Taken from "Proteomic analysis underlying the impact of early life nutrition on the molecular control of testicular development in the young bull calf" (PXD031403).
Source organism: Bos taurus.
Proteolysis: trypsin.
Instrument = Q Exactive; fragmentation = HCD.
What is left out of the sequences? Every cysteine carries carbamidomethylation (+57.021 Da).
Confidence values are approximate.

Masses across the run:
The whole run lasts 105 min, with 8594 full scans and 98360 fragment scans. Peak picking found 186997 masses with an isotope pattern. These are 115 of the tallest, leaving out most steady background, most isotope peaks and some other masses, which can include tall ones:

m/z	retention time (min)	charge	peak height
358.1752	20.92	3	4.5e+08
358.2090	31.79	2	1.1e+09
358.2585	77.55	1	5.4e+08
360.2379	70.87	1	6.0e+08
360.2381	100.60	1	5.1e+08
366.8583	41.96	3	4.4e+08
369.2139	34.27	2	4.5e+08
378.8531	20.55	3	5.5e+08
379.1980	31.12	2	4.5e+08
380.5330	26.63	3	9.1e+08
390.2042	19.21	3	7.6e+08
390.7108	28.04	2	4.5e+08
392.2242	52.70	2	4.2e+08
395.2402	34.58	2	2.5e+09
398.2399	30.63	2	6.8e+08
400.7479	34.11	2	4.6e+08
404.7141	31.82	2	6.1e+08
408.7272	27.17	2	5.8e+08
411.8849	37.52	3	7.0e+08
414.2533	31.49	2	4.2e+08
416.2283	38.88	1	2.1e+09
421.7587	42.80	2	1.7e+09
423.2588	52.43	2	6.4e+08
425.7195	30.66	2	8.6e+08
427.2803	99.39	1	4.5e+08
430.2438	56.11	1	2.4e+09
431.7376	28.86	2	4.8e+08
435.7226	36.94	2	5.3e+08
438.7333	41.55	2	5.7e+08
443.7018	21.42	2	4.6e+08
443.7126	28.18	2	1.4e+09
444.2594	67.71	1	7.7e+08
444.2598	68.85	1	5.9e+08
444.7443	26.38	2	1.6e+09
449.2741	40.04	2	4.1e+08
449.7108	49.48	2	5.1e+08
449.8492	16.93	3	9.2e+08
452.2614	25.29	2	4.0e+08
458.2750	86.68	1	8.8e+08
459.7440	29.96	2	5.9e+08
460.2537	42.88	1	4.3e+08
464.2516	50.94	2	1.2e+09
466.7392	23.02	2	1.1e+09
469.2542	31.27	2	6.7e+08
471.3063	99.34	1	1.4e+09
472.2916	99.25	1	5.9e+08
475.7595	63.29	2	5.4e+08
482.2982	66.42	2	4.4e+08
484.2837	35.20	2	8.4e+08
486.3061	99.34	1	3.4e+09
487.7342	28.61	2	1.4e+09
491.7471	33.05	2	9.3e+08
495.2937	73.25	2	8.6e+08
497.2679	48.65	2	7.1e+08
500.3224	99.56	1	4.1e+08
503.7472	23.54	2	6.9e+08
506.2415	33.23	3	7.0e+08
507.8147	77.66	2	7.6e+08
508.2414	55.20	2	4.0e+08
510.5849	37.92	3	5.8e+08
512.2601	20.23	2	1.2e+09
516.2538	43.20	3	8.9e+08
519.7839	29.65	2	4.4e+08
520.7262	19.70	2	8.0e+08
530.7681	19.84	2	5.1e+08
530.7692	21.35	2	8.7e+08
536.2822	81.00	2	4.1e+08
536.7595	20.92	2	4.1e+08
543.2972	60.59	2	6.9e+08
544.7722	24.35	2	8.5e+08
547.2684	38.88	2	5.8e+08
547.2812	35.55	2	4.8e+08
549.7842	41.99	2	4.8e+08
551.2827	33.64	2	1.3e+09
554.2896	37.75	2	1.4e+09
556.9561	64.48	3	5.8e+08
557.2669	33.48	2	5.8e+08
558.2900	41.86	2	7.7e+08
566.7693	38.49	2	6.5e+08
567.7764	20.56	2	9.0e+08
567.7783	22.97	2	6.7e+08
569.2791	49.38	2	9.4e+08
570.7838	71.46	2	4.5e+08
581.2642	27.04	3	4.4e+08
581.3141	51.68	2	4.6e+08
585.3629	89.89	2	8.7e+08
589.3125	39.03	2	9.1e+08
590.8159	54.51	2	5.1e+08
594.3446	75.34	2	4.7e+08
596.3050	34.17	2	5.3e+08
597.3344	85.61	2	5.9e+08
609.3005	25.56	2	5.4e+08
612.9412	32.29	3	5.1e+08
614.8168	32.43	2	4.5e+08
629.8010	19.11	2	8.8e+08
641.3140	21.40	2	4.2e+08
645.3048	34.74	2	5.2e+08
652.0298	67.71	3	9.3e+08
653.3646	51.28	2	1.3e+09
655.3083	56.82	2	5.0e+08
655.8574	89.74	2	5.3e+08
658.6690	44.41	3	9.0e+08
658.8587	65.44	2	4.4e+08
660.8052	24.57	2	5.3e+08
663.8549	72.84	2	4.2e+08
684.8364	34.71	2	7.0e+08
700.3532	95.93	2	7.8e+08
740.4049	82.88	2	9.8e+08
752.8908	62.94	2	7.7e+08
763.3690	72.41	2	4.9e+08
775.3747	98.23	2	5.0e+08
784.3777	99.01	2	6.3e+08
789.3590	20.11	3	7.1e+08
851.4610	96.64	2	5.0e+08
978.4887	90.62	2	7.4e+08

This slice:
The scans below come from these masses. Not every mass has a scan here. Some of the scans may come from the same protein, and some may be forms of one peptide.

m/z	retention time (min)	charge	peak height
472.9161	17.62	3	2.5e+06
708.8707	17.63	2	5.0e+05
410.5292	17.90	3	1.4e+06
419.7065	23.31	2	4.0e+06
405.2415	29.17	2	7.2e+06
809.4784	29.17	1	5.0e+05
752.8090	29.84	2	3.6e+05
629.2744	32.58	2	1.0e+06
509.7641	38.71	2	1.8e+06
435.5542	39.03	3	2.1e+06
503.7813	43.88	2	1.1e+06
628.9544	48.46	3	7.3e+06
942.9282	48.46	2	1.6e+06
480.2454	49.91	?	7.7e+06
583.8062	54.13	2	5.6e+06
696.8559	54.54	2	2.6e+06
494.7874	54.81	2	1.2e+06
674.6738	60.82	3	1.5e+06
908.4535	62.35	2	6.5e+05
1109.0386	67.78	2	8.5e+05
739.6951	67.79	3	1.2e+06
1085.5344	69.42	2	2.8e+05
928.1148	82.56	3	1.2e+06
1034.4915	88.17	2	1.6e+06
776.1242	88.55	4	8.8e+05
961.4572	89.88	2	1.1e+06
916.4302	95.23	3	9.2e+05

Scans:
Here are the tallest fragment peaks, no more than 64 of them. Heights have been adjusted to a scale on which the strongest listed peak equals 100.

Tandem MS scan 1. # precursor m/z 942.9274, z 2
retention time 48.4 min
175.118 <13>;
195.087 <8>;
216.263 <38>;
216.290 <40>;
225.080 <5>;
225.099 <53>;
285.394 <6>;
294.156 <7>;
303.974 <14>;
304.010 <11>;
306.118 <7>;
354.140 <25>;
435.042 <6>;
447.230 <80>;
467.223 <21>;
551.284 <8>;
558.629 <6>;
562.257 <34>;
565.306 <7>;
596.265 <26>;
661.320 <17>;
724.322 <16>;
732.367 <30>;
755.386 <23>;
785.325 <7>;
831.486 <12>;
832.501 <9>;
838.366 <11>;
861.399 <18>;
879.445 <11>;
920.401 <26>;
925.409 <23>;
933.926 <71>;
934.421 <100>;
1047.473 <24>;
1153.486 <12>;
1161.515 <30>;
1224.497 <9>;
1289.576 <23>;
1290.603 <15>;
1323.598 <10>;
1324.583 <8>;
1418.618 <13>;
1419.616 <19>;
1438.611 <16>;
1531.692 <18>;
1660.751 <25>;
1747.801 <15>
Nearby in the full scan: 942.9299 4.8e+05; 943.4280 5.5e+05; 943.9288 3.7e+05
Explained peaks:
  175.118 y1 +R
  447.230 y4 +GSQ
  562.257 y5 +D
  661.320 y6 +V
  732.367 y7 +A
  861.399 y8 +E
  1047.473 y9 +W
  1161.515 y10 +N
  1289.576 y11 +Q
  1418.618 y12 +E
  1531.692 y13 +L
  1660.751 y14 +E
  1747.801 y15 +S
  225.099 b2 +HS
  354.140 b3 +E
  467.223 b4 +L
  596.265 b5 +E
  724.322 b6 +Q
  838.366 b7 +N
  1153.486 b9 +WE
  1323.598 b11 +AV
  1438.611 b12 +D
  933.926 p-18^2
  934.421 p-17^2
  1419.616 y12 isotope
Interpretation: HSELEQNWEAVDGSQR, probability 99%

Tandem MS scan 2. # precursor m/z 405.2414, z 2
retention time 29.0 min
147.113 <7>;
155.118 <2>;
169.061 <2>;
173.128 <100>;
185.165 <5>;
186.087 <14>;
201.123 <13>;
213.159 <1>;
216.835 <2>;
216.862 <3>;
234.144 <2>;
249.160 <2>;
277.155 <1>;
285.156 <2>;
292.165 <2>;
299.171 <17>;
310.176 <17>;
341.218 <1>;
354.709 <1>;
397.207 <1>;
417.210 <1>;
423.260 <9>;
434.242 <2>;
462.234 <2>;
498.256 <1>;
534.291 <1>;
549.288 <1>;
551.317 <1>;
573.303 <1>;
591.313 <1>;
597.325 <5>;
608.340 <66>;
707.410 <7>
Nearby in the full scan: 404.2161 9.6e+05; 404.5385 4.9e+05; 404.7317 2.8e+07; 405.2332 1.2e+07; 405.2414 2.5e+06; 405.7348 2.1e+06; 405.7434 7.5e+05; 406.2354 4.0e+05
Explained peaks:
  147.113 y1 +K
  234.144 y2 +S
  397.207 y3 +Y
  498.256 y4 +T
  597.325 y5 +V
  299.171 y5^2
  213.159 b2 +VI
  185.165 a2
Interpretation: VIVTYSK, probability 90%

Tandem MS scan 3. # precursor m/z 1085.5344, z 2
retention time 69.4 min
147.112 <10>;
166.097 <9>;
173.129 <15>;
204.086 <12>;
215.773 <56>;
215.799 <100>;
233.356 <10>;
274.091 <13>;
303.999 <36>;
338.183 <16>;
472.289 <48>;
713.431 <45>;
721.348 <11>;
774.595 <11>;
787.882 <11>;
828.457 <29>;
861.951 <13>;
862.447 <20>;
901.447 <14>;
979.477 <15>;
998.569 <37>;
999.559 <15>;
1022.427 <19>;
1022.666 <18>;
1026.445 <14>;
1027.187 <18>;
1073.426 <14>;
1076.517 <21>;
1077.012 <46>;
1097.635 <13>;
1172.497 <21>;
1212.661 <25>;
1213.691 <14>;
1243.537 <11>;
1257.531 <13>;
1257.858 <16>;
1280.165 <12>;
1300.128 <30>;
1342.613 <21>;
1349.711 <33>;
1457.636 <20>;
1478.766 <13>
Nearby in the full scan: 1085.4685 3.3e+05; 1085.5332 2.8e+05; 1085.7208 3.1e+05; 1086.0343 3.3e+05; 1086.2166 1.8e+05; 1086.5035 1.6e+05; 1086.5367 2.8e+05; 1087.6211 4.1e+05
Explained peaks:
  472.289 y4
  713.431 y6 +LQ
  828.457 y7 +D
  998.569 y9 +AV
  1097.635 y10 +V
  1212.661 y11 +D
  1349.711 y12 +H
  861.951 y16^2
  1073.426 b10
  1172.497 b11 +V
  1243.537 b12 +A
  1342.613 b13 +V
  1457.636 b14 +D
  1076.517 p-18^2
  1077.012 p-17^2
  862.447 y16^2 isotope
Interpretation: SCSLSSAQHDVAVDLQPLSR, probability 90%

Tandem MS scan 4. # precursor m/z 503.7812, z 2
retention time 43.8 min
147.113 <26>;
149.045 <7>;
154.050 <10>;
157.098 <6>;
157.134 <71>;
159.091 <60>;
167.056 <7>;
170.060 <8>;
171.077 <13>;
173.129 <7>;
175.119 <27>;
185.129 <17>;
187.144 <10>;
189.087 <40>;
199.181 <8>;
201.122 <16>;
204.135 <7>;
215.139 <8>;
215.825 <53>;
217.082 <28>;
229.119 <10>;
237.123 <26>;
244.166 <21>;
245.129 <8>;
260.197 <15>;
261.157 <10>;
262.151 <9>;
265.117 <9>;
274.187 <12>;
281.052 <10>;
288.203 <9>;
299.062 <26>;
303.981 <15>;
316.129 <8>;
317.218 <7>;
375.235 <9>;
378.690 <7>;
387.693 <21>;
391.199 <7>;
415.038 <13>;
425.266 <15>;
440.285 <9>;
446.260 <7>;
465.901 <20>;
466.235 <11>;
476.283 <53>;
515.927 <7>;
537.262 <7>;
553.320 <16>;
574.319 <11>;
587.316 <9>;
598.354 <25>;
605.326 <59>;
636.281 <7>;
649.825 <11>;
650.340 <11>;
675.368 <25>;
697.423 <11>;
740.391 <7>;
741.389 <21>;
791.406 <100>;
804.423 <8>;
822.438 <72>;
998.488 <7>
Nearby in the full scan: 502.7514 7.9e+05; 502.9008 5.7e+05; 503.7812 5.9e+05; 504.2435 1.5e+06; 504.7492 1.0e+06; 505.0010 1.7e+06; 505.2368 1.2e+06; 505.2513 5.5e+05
Explained peaks:
  147.113 y1 +K
  317.218 y3 +AV
  446.260 y4 +E
  574.319 y5 +Q
  675.368 y6 +T
  822.438 y7 +F
  185.129 b2 +AI
  804.423 y7-18
  157.134 a2
Interpretation: AIFTQEAVK, probability 99%

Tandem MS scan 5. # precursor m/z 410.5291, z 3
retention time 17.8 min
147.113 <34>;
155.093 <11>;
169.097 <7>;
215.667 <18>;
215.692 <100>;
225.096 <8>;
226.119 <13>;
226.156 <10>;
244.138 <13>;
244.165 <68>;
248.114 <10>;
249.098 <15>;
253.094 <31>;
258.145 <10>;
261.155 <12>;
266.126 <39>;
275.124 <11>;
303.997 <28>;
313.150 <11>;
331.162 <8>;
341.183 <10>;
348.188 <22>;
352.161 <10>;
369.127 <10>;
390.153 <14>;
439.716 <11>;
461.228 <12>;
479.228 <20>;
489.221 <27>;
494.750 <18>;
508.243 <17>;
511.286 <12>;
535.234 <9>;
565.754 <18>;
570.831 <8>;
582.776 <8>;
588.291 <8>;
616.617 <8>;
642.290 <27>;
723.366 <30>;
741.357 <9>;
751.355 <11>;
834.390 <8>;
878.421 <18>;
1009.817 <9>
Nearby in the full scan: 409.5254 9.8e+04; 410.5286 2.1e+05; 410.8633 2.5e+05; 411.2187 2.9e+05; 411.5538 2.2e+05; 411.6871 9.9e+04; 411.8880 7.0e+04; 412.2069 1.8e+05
Explained peaks:
  147.113 y1 +K
  261.155 y2 +N
  348.188 y3 +S
  479.228 y4 +M
  642.290 y5 +Y
  741.357 y6 +V
  878.421 y7 +H
  439.716 y7^2
  508.243 y8^2 +H
  565.754 y9^2 +D
  352.161 b3 +VDH
  489.221 b4 +H
  588.291 b5 +V
  751.355 b6 +Y
  331.162 y3-17
  461.228 a4
  390.153 internal DHH
Interpretation: VDHHVYMSNK, probability 99%

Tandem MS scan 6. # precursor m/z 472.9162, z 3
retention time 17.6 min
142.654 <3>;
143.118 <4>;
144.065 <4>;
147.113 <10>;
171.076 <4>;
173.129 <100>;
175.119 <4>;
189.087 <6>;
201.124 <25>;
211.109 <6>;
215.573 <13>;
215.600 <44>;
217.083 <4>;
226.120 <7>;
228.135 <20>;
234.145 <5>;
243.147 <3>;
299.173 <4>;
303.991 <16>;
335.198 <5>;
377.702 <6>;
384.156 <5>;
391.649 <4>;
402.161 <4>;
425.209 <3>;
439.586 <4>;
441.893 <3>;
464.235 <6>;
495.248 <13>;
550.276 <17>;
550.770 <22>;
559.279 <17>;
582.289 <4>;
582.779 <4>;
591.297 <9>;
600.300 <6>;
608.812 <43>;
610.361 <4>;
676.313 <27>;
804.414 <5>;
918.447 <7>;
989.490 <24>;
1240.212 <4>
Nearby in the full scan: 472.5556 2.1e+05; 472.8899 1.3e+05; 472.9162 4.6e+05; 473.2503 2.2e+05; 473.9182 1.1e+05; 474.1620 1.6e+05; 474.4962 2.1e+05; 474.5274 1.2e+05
Explained peaks:
  147.113 y1 +K
  234.145 y2 +S
  464.235 y4 +ET
  676.313 y6 +PD
  804.414 y7 +K
  918.447 y8 +N
  989.490 y9 +A
  495.248 y9^2
  559.279 y10^2 +Q
  608.812 y11^2 +V
  201.124 b2 +TV
  550.276 y10-18^2
  550.770 y10-17^2
  600.300 y11-17^2
  173.129 a2
  171.076 internal TS-18
  189.087 internal TS
  228.135 internal VQ
  243.147 internal NK
  299.173 internal VQA
Interpretation: TVVQANKPDETSK, probability 99%

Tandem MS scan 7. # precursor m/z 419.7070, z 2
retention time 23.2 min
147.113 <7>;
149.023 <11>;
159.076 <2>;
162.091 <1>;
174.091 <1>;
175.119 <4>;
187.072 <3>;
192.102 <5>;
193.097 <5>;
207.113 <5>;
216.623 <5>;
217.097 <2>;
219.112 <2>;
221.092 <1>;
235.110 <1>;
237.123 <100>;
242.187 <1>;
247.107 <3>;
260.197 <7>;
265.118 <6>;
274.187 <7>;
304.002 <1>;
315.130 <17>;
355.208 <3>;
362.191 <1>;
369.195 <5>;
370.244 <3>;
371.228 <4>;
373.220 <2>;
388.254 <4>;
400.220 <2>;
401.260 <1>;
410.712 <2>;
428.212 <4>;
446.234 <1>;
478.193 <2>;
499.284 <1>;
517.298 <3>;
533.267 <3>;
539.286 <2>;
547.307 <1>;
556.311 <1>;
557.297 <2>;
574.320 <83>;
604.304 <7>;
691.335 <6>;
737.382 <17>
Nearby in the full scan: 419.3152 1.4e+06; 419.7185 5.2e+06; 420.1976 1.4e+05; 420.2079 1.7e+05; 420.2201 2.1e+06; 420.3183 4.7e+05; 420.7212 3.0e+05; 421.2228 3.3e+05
Explained peaks:
  175.119 y1 +R
  274.187 y2 +V
  446.234 y4 +GD
  533.267 y5 +S
  604.304 y6 +A
  691.335 y7 +S
  235.110 b2 +FS
  217.097 b2-18
  207.113 a2
Interpretation: FSASGDVR, probability 90%
Probably mixed in: TYGEQLK, 2+, precursor 419.72. Ions: y1 147.113, y2 260.197, b2 265.118, y3 388.254, y4 517.298, y5 574.320, y6 737.382

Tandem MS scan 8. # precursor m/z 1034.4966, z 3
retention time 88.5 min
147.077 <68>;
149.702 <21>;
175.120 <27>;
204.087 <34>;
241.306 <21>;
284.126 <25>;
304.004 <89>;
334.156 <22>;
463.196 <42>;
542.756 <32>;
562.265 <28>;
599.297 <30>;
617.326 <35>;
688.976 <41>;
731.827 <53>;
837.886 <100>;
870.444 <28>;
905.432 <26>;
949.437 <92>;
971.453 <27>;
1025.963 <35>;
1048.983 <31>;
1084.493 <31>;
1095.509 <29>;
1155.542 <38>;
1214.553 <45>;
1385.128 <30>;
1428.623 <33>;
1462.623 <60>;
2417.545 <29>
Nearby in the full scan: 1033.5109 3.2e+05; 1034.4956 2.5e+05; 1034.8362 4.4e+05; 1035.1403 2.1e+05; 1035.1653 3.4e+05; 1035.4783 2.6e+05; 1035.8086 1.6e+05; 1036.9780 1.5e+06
Explained peaks:
  731.827 y12^2
  1084.493 b10
  542.756 b10^2
  599.297 b11^2 +L
  1214.553 b22^2
Interpretation: DQSSHYGPVLLISELPEDGCTEEEIRK, probability 60%

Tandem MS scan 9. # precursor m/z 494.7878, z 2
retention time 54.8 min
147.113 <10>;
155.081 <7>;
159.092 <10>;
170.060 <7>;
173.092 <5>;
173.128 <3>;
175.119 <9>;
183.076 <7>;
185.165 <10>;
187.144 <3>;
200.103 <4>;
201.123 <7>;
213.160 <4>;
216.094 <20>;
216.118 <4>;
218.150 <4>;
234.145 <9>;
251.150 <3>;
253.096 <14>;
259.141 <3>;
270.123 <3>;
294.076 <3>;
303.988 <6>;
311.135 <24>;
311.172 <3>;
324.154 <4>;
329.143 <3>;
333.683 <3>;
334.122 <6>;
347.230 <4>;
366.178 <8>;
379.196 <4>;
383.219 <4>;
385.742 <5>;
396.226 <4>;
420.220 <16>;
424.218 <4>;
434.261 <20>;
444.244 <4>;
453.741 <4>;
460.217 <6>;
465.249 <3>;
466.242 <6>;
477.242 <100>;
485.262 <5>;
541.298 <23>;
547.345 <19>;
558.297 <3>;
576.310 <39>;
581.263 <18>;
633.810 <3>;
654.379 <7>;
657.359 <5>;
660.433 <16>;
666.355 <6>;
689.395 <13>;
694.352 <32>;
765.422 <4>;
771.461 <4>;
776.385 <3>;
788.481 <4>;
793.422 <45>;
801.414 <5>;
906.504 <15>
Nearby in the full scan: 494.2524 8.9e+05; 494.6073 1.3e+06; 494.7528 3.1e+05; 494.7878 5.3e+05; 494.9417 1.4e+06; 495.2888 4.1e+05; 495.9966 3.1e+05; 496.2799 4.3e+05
Explained peaks:
  147.113 y1 +K
  234.145 y2 +S
  347.230 y3 +L
  434.261 y4 +S
  547.345 y5 +L
  660.433 y6 +L
  788.481 y7 +Q
  329.143 b3 +EAQ
  771.461 y7-17
  385.742 y7-18^2
  183.076 b2-18
  311.135 b3-18
  424.218 b4-18
  173.092 a2
Interpretation: EAQLLSLSK, probability 99%
Probably mixed in: SQIHDIVLVGGSTR, 3+, precursor 494.61. Ions: y1 175.119, y4 420.220, b4 466.242, y5 477.242, y6 576.310, y7 689.395, b6 694.352, b7 793.422, b8 906.504

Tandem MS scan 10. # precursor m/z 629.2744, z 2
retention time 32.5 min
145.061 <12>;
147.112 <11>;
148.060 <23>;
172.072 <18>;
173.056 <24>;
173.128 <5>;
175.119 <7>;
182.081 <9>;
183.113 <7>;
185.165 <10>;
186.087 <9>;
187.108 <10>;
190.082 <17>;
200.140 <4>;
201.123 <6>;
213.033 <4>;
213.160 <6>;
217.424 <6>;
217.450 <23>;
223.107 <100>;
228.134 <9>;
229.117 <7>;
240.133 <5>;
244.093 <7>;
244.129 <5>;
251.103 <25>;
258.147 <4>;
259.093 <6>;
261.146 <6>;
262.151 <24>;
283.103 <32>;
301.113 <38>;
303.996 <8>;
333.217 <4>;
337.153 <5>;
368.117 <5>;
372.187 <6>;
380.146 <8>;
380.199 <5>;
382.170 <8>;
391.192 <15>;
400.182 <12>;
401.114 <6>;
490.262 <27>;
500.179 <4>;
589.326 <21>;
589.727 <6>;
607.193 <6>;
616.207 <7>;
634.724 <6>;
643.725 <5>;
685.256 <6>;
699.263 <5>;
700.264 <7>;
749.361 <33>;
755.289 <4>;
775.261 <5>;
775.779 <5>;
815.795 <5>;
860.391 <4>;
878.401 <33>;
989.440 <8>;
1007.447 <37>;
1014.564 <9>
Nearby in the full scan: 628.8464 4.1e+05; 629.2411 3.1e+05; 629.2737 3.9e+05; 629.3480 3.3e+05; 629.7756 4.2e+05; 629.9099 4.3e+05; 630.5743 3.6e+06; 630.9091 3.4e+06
Explained peaks:
  175.119 y1 +R
  262.151 y2 +S
  391.192 y3 +E
  490.262 y4 +V
  589.326 y5 +V
  749.361 y6 +C
  878.401 y7 +E
  1007.447 y8 +E
  251.103 b2 +SY
  380.146 b3 +E
  860.391 y7-18
  989.440 y8-18
  223.107 a2
  201.123 internal VE-28
  229.117 internal VE
  259.093 internal EE
Interpretation: SYEECVVESR, probability 99%

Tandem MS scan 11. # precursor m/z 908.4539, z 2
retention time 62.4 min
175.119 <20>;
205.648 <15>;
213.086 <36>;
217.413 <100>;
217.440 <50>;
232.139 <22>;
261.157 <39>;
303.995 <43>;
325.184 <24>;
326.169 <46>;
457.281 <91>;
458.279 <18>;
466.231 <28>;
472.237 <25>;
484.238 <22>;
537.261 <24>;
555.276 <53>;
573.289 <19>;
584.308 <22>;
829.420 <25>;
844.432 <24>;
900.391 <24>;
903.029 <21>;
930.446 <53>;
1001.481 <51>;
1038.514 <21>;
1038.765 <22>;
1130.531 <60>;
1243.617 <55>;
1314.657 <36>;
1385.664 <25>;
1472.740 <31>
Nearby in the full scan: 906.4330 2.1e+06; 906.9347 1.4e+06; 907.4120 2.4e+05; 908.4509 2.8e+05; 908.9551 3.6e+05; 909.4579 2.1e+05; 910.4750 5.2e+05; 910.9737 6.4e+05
Explained peaks:
  261.157 y2 +NK
  457.281 y4 +PV
  829.420 y7 +ENE
  930.446 y8 +T
  1001.481 y9 +A
  1130.531 y10 +E
  1243.617 y11 +L
  1314.657 y12 +A
  1385.664 y13 +A
  1472.740 y14 +S
  573.289 b6
  213.086 b2-18
  326.169 b3-18
  484.238 b5-18
  555.276 b6-18
Interpretation: ETISAALEATENEPVNK, probability 99%

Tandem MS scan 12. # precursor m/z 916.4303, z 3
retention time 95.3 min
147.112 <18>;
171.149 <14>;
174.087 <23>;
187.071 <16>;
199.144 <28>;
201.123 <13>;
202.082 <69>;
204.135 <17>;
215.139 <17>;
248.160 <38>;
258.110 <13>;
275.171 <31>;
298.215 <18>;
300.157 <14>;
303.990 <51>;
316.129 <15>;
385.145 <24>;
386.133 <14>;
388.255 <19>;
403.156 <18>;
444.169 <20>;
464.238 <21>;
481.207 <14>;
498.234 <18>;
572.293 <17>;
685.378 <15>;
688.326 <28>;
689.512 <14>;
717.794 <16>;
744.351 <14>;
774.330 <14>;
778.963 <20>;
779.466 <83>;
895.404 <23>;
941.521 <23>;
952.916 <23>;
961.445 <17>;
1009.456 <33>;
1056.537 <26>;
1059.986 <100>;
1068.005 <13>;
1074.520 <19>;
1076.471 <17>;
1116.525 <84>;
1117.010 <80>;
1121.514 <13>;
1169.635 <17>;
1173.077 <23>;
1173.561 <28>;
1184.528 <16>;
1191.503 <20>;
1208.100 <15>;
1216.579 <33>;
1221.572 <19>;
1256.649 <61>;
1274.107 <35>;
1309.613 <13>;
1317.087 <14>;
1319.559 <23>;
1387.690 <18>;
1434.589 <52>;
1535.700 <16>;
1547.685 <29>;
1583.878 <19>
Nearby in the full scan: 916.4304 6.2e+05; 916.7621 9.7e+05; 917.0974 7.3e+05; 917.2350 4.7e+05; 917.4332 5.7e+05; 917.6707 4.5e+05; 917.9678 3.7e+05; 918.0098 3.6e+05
Explained peaks:
  147.112 y1 +K
  248.160 y2 +T
  464.238 y4 +SE
  688.326 y6 +SH
  961.445 y8 +CI
  1076.471 y9 +D
  1191.503 y10 +D
  1319.559 y11 +Q
  1434.589 y12 +D
  717.794 y12^2
  1547.685 y13 +I
  774.330 y13^2
  895.404 y15^2 +EL
  952.916 y16^2 +D
  1009.456 y17^2 +L
  1059.986 y18^2 +T
  1116.525 y19^2 +L
  1173.077 y20^2 +L
  1216.579 y21^2 +S
  202.082 b2 +NS
  316.129 b3 +N
  403.156 b4 +S
  385.145 b4-18
  386.133 b4-17
  498.234 b5-18
  174.087 a2
  201.123 internal SL
  215.139 internal LT
Interpretation: NSNSLLTLDELIDQDDCISHSETK, probability 99%

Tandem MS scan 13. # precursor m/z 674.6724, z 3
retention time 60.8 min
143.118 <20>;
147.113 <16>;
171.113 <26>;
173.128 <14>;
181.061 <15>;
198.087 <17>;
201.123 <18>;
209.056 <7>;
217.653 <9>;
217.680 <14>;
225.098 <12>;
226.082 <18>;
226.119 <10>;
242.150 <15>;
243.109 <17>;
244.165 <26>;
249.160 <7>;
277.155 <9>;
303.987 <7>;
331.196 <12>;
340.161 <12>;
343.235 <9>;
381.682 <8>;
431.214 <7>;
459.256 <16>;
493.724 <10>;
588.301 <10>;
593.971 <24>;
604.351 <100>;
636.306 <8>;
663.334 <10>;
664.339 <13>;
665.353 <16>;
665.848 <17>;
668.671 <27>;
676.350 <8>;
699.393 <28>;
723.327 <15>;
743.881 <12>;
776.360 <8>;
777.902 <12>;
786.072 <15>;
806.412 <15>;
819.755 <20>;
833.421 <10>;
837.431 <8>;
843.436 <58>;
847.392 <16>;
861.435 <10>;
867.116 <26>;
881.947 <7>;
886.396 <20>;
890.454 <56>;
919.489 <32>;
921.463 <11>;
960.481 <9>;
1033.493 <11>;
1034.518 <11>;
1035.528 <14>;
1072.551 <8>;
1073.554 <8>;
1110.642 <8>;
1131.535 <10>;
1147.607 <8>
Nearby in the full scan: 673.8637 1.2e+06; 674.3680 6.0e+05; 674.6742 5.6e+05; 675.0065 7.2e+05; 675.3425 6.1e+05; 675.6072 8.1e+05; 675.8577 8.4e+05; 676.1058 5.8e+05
Explained peaks:
  147.113 y1 +K
  244.165 y2 +P
  331.196 y3 +S
  806.412 y7
  919.489 y8 +L
  664.339 y12^2
  777.902 y14^2 +NI
  890.454 y16^2 +PQ
  593.971 y16^3
  243.109 b2 +QN
  340.161 b3 +P
  833.421 y15-17^2
  881.947 y16-17^2
  225.098 b2-18
  226.082 b2-17
  493.724 b9-18^2
  668.671 p-18^3
Interpretation: QNPQNIGDHVLTCTLSPK, probability 99%

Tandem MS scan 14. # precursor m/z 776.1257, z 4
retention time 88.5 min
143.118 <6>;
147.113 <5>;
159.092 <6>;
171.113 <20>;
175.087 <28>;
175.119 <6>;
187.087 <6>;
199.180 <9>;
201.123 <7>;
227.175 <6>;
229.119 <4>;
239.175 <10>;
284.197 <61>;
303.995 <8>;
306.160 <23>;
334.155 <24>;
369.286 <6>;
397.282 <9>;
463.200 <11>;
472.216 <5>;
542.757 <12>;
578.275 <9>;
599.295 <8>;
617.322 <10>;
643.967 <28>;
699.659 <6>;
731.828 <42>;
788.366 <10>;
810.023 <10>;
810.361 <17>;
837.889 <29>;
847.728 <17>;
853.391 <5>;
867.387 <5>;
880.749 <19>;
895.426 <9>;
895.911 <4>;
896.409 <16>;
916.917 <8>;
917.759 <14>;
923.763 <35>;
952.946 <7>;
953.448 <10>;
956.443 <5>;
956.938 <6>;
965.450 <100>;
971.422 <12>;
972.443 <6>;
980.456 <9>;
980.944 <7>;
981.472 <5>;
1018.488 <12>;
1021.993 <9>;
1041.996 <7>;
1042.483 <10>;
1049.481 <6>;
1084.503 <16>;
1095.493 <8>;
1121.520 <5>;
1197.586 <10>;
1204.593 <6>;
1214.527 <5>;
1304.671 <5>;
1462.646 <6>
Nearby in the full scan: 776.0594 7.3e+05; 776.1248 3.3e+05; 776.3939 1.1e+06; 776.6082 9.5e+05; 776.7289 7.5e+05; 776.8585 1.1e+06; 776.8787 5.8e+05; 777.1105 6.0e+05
Explained peaks:
  147.113 y1 +K
  1121.520 y9
  1462.646 y12 +PED
  731.828 y12^2
  788.366 y13^2 +L
  896.409 y15^2 +SE
  952.946 y16^2 +I
  971.422 b9
  1084.503 b10 +L
  542.757 b10^2
  1197.586 b11 +L
  599.295 b11^2
  953.448 y16^2 isotope
Interpretation: DQSSHYGPVLLISELPEDGCTEEEIRK, probability 90%

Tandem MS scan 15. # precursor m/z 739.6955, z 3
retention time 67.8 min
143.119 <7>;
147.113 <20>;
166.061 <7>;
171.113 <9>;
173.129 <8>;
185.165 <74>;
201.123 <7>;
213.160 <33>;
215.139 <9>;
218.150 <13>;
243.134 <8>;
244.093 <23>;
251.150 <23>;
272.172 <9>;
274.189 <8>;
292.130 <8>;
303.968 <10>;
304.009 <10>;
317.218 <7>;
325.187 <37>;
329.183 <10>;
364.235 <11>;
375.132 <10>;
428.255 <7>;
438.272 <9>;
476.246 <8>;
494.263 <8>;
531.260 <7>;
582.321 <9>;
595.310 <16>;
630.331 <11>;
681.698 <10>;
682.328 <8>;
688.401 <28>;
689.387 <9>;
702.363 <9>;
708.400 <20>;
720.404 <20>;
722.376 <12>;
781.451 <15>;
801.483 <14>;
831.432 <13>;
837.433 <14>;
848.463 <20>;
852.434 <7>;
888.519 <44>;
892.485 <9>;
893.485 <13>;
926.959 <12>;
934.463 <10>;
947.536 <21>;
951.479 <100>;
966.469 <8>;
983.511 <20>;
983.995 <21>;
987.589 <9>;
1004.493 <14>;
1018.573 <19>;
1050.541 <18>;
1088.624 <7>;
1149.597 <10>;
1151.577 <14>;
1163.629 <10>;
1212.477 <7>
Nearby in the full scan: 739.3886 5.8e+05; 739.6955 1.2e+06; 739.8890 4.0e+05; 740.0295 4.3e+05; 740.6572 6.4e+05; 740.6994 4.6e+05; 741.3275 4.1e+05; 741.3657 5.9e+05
Explained peaks:
  147.113 y1 +K
  218.150 y2 +A
  317.218 y3 +V
  688.401 y7
  801.483 y8 +I
  888.519 y9 +S
  987.589 y10 +V
  1088.624 y11 +T
  292.130 b2 +YQ
  201.123 y2-17
  1212.477 b11-18
Interpretation: YQGEQGSYSETVSISNLGVAK, probability 90%

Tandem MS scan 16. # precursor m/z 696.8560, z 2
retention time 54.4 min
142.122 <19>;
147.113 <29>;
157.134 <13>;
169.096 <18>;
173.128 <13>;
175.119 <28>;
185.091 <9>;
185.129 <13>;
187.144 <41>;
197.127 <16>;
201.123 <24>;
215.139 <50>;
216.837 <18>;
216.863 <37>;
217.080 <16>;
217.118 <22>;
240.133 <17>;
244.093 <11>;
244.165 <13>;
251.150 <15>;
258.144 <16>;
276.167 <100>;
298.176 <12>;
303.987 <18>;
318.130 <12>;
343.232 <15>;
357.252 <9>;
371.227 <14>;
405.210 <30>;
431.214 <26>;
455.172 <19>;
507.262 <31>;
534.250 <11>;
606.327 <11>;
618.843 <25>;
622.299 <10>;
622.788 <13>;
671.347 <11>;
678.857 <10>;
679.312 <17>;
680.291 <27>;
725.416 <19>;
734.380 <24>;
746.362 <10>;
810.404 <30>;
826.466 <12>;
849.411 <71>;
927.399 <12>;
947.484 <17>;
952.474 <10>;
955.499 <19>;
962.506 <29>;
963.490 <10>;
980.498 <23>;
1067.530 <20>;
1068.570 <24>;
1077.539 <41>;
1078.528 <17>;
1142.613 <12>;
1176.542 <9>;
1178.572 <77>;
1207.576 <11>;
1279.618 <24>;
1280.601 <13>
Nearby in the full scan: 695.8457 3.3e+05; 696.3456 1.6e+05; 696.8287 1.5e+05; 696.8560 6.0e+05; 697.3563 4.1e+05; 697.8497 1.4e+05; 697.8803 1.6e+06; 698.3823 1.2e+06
Explained peaks:
  147.113 y1 +K
  507.262 y4 +CSI
  606.327 y5 +V
  734.380 y6 +Q
  849.411 y7 +D
  962.506 y8 +I
  1178.572 y10 +TD
  1279.618 y11 +T
  215.139 b2 +IT
  431.214 b4 +TD
  197.127 b2-18
  298.176 b3-18
  187.144 a2
  318.130 internal TTD
Interpretation: ITTDIDQVCSIK, probability 99%

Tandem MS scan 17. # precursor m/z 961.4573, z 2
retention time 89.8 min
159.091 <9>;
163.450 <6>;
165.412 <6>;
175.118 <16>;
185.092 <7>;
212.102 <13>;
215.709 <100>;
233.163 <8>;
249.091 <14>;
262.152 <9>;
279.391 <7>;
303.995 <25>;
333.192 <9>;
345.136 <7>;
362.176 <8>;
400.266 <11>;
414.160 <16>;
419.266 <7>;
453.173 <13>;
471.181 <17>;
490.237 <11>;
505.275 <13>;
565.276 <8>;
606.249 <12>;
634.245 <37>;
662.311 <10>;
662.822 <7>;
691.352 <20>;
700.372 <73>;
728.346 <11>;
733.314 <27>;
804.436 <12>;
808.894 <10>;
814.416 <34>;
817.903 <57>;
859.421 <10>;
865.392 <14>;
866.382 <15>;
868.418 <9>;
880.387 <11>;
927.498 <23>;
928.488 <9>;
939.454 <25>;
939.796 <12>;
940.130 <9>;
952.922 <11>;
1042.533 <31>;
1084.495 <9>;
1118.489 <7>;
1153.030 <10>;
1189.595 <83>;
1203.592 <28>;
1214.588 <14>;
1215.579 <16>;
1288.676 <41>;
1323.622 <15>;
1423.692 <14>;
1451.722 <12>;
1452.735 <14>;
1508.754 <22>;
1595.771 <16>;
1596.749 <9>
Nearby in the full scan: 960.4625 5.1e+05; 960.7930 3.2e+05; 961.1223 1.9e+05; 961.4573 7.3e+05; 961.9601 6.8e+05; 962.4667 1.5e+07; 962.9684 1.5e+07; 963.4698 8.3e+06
Explained peaks:
  175.118 y1 +R
  262.152 y2 +S
  490.237 y4 +NN
  700.372 y6 +PL
  814.416 y7 +N
  927.498 y8 +L
  1042.533 y9 +D
  1189.595 y10 +F
  1288.676 y11 +V
  1451.722 y12 +Y
  1508.754 y13 +G
  1595.771 y14 +S
  414.160 b4
  471.181 b5 +G
  634.245 b6 +Y
  733.314 b7 +V
  880.387 b8 +F
  453.173 b5-18
  185.092 a2
  606.249 a6
  212.102 internal PN
  1452.735 y12 isotope
Interpretation: DPNSGYVFDLNPLNNSR, probability 99%

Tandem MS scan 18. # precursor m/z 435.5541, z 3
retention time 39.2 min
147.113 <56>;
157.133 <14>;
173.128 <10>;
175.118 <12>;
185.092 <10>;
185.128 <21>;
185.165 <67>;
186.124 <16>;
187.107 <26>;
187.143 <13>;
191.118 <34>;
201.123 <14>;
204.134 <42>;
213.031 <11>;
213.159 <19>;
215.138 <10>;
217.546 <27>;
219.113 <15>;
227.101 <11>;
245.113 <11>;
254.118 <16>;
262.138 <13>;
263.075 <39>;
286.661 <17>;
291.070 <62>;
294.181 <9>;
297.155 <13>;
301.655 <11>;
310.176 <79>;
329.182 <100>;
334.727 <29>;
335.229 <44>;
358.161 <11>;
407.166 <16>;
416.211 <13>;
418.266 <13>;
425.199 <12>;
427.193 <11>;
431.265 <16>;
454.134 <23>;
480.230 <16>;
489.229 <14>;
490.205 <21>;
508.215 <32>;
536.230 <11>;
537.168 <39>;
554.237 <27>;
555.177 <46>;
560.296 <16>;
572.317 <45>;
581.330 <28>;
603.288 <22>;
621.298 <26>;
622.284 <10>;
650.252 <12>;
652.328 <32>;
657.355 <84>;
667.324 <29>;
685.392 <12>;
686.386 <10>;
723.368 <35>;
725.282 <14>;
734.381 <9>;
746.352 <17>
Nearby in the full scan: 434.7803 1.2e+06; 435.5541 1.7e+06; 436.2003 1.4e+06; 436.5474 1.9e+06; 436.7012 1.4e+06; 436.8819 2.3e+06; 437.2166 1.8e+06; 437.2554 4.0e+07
Explained peaks:
  147.113 y1 +K
  310.176 y2 +Y
  425.199 y3 +D
  554.237 y4 +E
  667.324 y5 +L
  536.230 y4-18
  407.166 b4-17
  508.215 b5-17
  254.118 b5-18^2
  621.298 b6-17
  734.381 b7-17
  489.229 b9-18^2
Interpretation: QTGHTLLEDYK, probability 99%

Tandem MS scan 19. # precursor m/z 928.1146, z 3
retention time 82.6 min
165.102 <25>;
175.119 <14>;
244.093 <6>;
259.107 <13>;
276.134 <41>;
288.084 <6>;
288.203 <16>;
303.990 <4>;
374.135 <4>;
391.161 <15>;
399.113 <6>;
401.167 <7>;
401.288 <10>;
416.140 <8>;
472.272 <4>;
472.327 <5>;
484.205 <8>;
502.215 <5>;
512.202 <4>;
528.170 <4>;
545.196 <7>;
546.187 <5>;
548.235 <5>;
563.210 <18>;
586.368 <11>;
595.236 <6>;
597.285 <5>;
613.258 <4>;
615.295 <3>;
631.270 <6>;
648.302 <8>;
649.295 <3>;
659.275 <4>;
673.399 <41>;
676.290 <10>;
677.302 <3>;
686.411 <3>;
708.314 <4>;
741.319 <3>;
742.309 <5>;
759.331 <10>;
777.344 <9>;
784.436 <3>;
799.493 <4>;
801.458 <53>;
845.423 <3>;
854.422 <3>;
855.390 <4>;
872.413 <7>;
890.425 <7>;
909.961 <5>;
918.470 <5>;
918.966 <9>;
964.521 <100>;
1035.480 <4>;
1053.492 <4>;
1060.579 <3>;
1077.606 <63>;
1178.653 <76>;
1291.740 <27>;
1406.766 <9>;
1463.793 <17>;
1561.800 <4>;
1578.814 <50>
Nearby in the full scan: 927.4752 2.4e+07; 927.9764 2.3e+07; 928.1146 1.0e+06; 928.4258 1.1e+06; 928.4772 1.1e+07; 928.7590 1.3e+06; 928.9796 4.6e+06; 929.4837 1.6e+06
Explained peaks:
  472.272 y4
  686.411 y6 +TL
  799.493 y7 +L
Interpretation: AADTLSALHGDEQDSEDEVLTLPEVK, probability 60%
Probably mixed in: FQDGDLTLYQSNAILR, 2+, precursor 927.47. Ions: y1 175.119, b2 276.134, y2 288.203, b3 391.161, y3 401.288, y4 472.327, b5 563.210, y5 586.368, y6 673.399, b6 676.290, b7 777.344, y7 801.458, b8 890.425, y8 964.521, b9 1053.492, y9 1077.606, y10 1178.653, y11 1291.740, y12 1406.766, y13 1463.793, y14 1578.814

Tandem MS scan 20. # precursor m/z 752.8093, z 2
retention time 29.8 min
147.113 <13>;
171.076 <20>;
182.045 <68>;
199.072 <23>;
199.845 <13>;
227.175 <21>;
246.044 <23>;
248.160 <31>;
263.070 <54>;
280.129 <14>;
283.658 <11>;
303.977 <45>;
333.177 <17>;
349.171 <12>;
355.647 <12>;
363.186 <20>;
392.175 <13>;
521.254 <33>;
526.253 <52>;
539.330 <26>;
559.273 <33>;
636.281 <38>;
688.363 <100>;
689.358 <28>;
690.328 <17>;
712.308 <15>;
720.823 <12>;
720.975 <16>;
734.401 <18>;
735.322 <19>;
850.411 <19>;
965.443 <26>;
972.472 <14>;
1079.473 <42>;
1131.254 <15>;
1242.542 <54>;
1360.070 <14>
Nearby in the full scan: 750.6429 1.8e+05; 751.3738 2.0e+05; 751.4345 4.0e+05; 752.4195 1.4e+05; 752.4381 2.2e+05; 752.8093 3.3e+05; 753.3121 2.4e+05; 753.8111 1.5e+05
Explained peaks:
  147.113 y1 +K
  521.254 y5
  636.281 y6 +N[+0.9840]
  850.411 y8 +TL
  965.443 y9 +D
  1079.473 y10 +N
  1242.542 y11 +Y
  263.070 b2 +DM[+15.9949]
  199.072 b2-64
Interpretation: DM[+15.9949]YNDTLN[+0.9840]GSTEK, probability 98%

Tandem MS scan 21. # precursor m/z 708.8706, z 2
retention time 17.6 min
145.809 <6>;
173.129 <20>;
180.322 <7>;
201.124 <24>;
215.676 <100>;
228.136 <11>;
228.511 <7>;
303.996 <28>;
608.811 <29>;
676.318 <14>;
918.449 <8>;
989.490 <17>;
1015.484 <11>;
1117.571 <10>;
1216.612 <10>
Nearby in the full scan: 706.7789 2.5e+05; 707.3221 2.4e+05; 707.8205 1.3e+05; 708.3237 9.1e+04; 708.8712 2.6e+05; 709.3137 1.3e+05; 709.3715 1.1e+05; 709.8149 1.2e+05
The same neutral mass as scan 6, at another charge and at about the same time. Recurring here: that scan's b2, y6, y8, y9 and y11^2.
Explained peaks:
  676.318 y6
  918.449 y8 +NK
  989.490 y9 +A
  1216.612 y11 +VQ
  608.811 y11^2
  201.124 b2 +TV
  173.129 a2
  228.136 internal VQ
Interpretation: TVVQANKPDETSK, probability 90%

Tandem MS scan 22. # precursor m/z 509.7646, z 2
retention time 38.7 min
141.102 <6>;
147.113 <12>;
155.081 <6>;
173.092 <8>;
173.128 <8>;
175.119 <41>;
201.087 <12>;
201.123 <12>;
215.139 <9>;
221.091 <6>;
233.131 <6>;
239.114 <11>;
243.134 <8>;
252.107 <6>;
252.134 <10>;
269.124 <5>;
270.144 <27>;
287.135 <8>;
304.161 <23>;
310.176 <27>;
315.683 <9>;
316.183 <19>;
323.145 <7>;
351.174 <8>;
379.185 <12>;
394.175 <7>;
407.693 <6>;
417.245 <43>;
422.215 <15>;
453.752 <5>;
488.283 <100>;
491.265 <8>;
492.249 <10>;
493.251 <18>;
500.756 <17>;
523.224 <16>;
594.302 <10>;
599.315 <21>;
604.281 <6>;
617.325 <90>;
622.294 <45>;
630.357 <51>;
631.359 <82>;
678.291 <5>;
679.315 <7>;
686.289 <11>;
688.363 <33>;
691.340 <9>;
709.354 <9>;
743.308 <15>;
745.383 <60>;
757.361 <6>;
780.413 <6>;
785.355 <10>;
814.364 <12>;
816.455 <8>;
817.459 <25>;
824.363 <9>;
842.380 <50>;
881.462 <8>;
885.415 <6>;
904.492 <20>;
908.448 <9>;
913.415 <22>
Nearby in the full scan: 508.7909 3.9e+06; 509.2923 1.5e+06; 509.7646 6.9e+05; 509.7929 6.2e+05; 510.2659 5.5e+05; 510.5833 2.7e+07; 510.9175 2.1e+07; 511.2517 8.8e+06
Explained peaks:
  147.113 y1 +K
  310.176 y2 +Y
  780.413 y6
  881.462 y7 +T
  239.114 b2 +HT
  709.354 b6
  691.340 b6-18
  500.756 p-18^2
Interpretation: HTLLEDYK, probability 40%

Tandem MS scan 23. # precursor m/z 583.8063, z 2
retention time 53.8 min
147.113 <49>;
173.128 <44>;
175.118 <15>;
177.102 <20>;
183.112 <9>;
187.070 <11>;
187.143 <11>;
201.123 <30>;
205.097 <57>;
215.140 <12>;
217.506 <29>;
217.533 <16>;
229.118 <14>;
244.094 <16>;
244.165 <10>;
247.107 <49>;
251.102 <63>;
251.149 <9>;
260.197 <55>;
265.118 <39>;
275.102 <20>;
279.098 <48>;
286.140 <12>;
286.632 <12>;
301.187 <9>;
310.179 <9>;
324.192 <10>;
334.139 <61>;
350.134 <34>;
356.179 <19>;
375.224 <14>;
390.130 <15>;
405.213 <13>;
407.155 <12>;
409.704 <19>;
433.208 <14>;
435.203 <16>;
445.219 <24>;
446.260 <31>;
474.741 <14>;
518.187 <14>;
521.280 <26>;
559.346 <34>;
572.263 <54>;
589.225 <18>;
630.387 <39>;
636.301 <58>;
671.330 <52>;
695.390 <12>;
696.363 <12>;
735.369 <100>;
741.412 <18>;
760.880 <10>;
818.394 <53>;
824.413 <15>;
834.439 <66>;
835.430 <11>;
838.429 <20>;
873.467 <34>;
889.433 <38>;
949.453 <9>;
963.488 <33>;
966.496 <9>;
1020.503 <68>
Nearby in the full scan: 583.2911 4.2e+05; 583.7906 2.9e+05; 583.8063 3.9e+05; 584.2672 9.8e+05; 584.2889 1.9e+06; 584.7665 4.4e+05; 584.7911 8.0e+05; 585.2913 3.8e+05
Explained peaks:
  147.113 y1 +K
  310.179 y2 +Y
  696.363 y6
  838.429 y8 +AA
  966.496 y9 +Q
  201.123 b2 +SI
  1020.503 b10
  949.453 y9-17
  474.741 y9-18^2
  183.112 b2-18
  173.128 a2
  301.187 a3
Interpretation: SIQAALDSAYK, probability 99%
Probably mixed in: EYDQALADLK, 2+, precursor 583.29. Ions: y2 260.197, y3 375.224, y4 446.260, y5 559.346, y6 630.387, y8 873.467

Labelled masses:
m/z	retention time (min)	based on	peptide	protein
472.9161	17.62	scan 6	TVVQANKPDETSK	ZNF638
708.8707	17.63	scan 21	TVVQANKPDETSK	ZNF638
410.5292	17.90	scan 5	VDHHVYMSNK	ZNF638
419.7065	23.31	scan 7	FSASGDVR	IGF2R
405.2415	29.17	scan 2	VIVTYSK	IGF2R
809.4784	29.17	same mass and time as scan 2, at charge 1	VIVTYSK	IGF2R
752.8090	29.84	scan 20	DM[+15.9949]YNDTLN[+0.9840]GSTEK	QKI
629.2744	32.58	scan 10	SYEECVVESR	IGF2R
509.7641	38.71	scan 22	HTLLEDYK (only a guess)	SPART, if the peptide is right
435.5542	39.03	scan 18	QTGHTLLEDYK	SPART
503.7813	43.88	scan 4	AIFTQEAVK	TMF1
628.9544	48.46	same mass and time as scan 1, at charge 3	HSELEQNWEAVDGSQR	IGF2R
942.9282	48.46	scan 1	HSELEQNWEAVDGSQR	IGF2R
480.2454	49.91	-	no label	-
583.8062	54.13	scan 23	SIQAALDSAYK	TMF1
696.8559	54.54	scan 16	ITTDIDQVCSIK	IGF2R
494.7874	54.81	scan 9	EAQLLSLSK	TMF1
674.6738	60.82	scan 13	QNPQNIGDHVLTCTLSPK	ZNF638
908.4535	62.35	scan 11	ETISAALEATENEPVNK	ZNF638
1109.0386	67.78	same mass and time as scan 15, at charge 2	YQGEQGSYSETVSISNLGVAK	IGF2R
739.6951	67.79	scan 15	YQGEQGSYSETVSISNLGVAK	IGF2R
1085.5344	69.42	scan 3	SCSLSSAQHDVAVDLQPLSR	IGF2R
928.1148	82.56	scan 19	AADTLSALHGDEQDSEDEVLTLPEVK (uncertain)	IGF2R, if the peptide is right
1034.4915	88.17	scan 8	DQSSHYGPVLLISELPEDGCTEEEIRK (uncertain)	ZNF638, if the peptide is right
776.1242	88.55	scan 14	DQSSHYGPVLLISELPEDGCTEEEIRK	ZNF638
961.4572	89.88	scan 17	DPNSGYVFDLNPLNNSR	IGF2R
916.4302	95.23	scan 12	NSNSLLTLDELIDQDDCISHSETK	ZNF638

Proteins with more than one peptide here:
- Scans 1, 2, 3, 7, 10, 15, 16 and 17: 8 peptides of Cation-independent mannose-6-phosphate receptor (IGF2R, P08169). These scans cover residues 333-352, 501-516, 842-862, 934-962, 1922-1931, 2081-2087 and 2167-2174 of its 2499 residues. Scan 19 may belong here too.
- Scans 4, 9 and 23: 3 peptides of TATA element modulatory factor 1 (TMF1, F1MUW6). These scans cover residues 464-472, 657-667 and 911-919 of its 1095 residues.
- Scans 5, 6, 11, 12, 13, 14 and 21: 6 peptides of Zinc finger protein 638 (ZNF638, A0AAA9TB71). These scans cover residues 806-832, 1019-1035, 1170-1179, 1201-1218, 1500-1512 and 1772-1795 of its 2108 residues. Scan 8 may belong here too.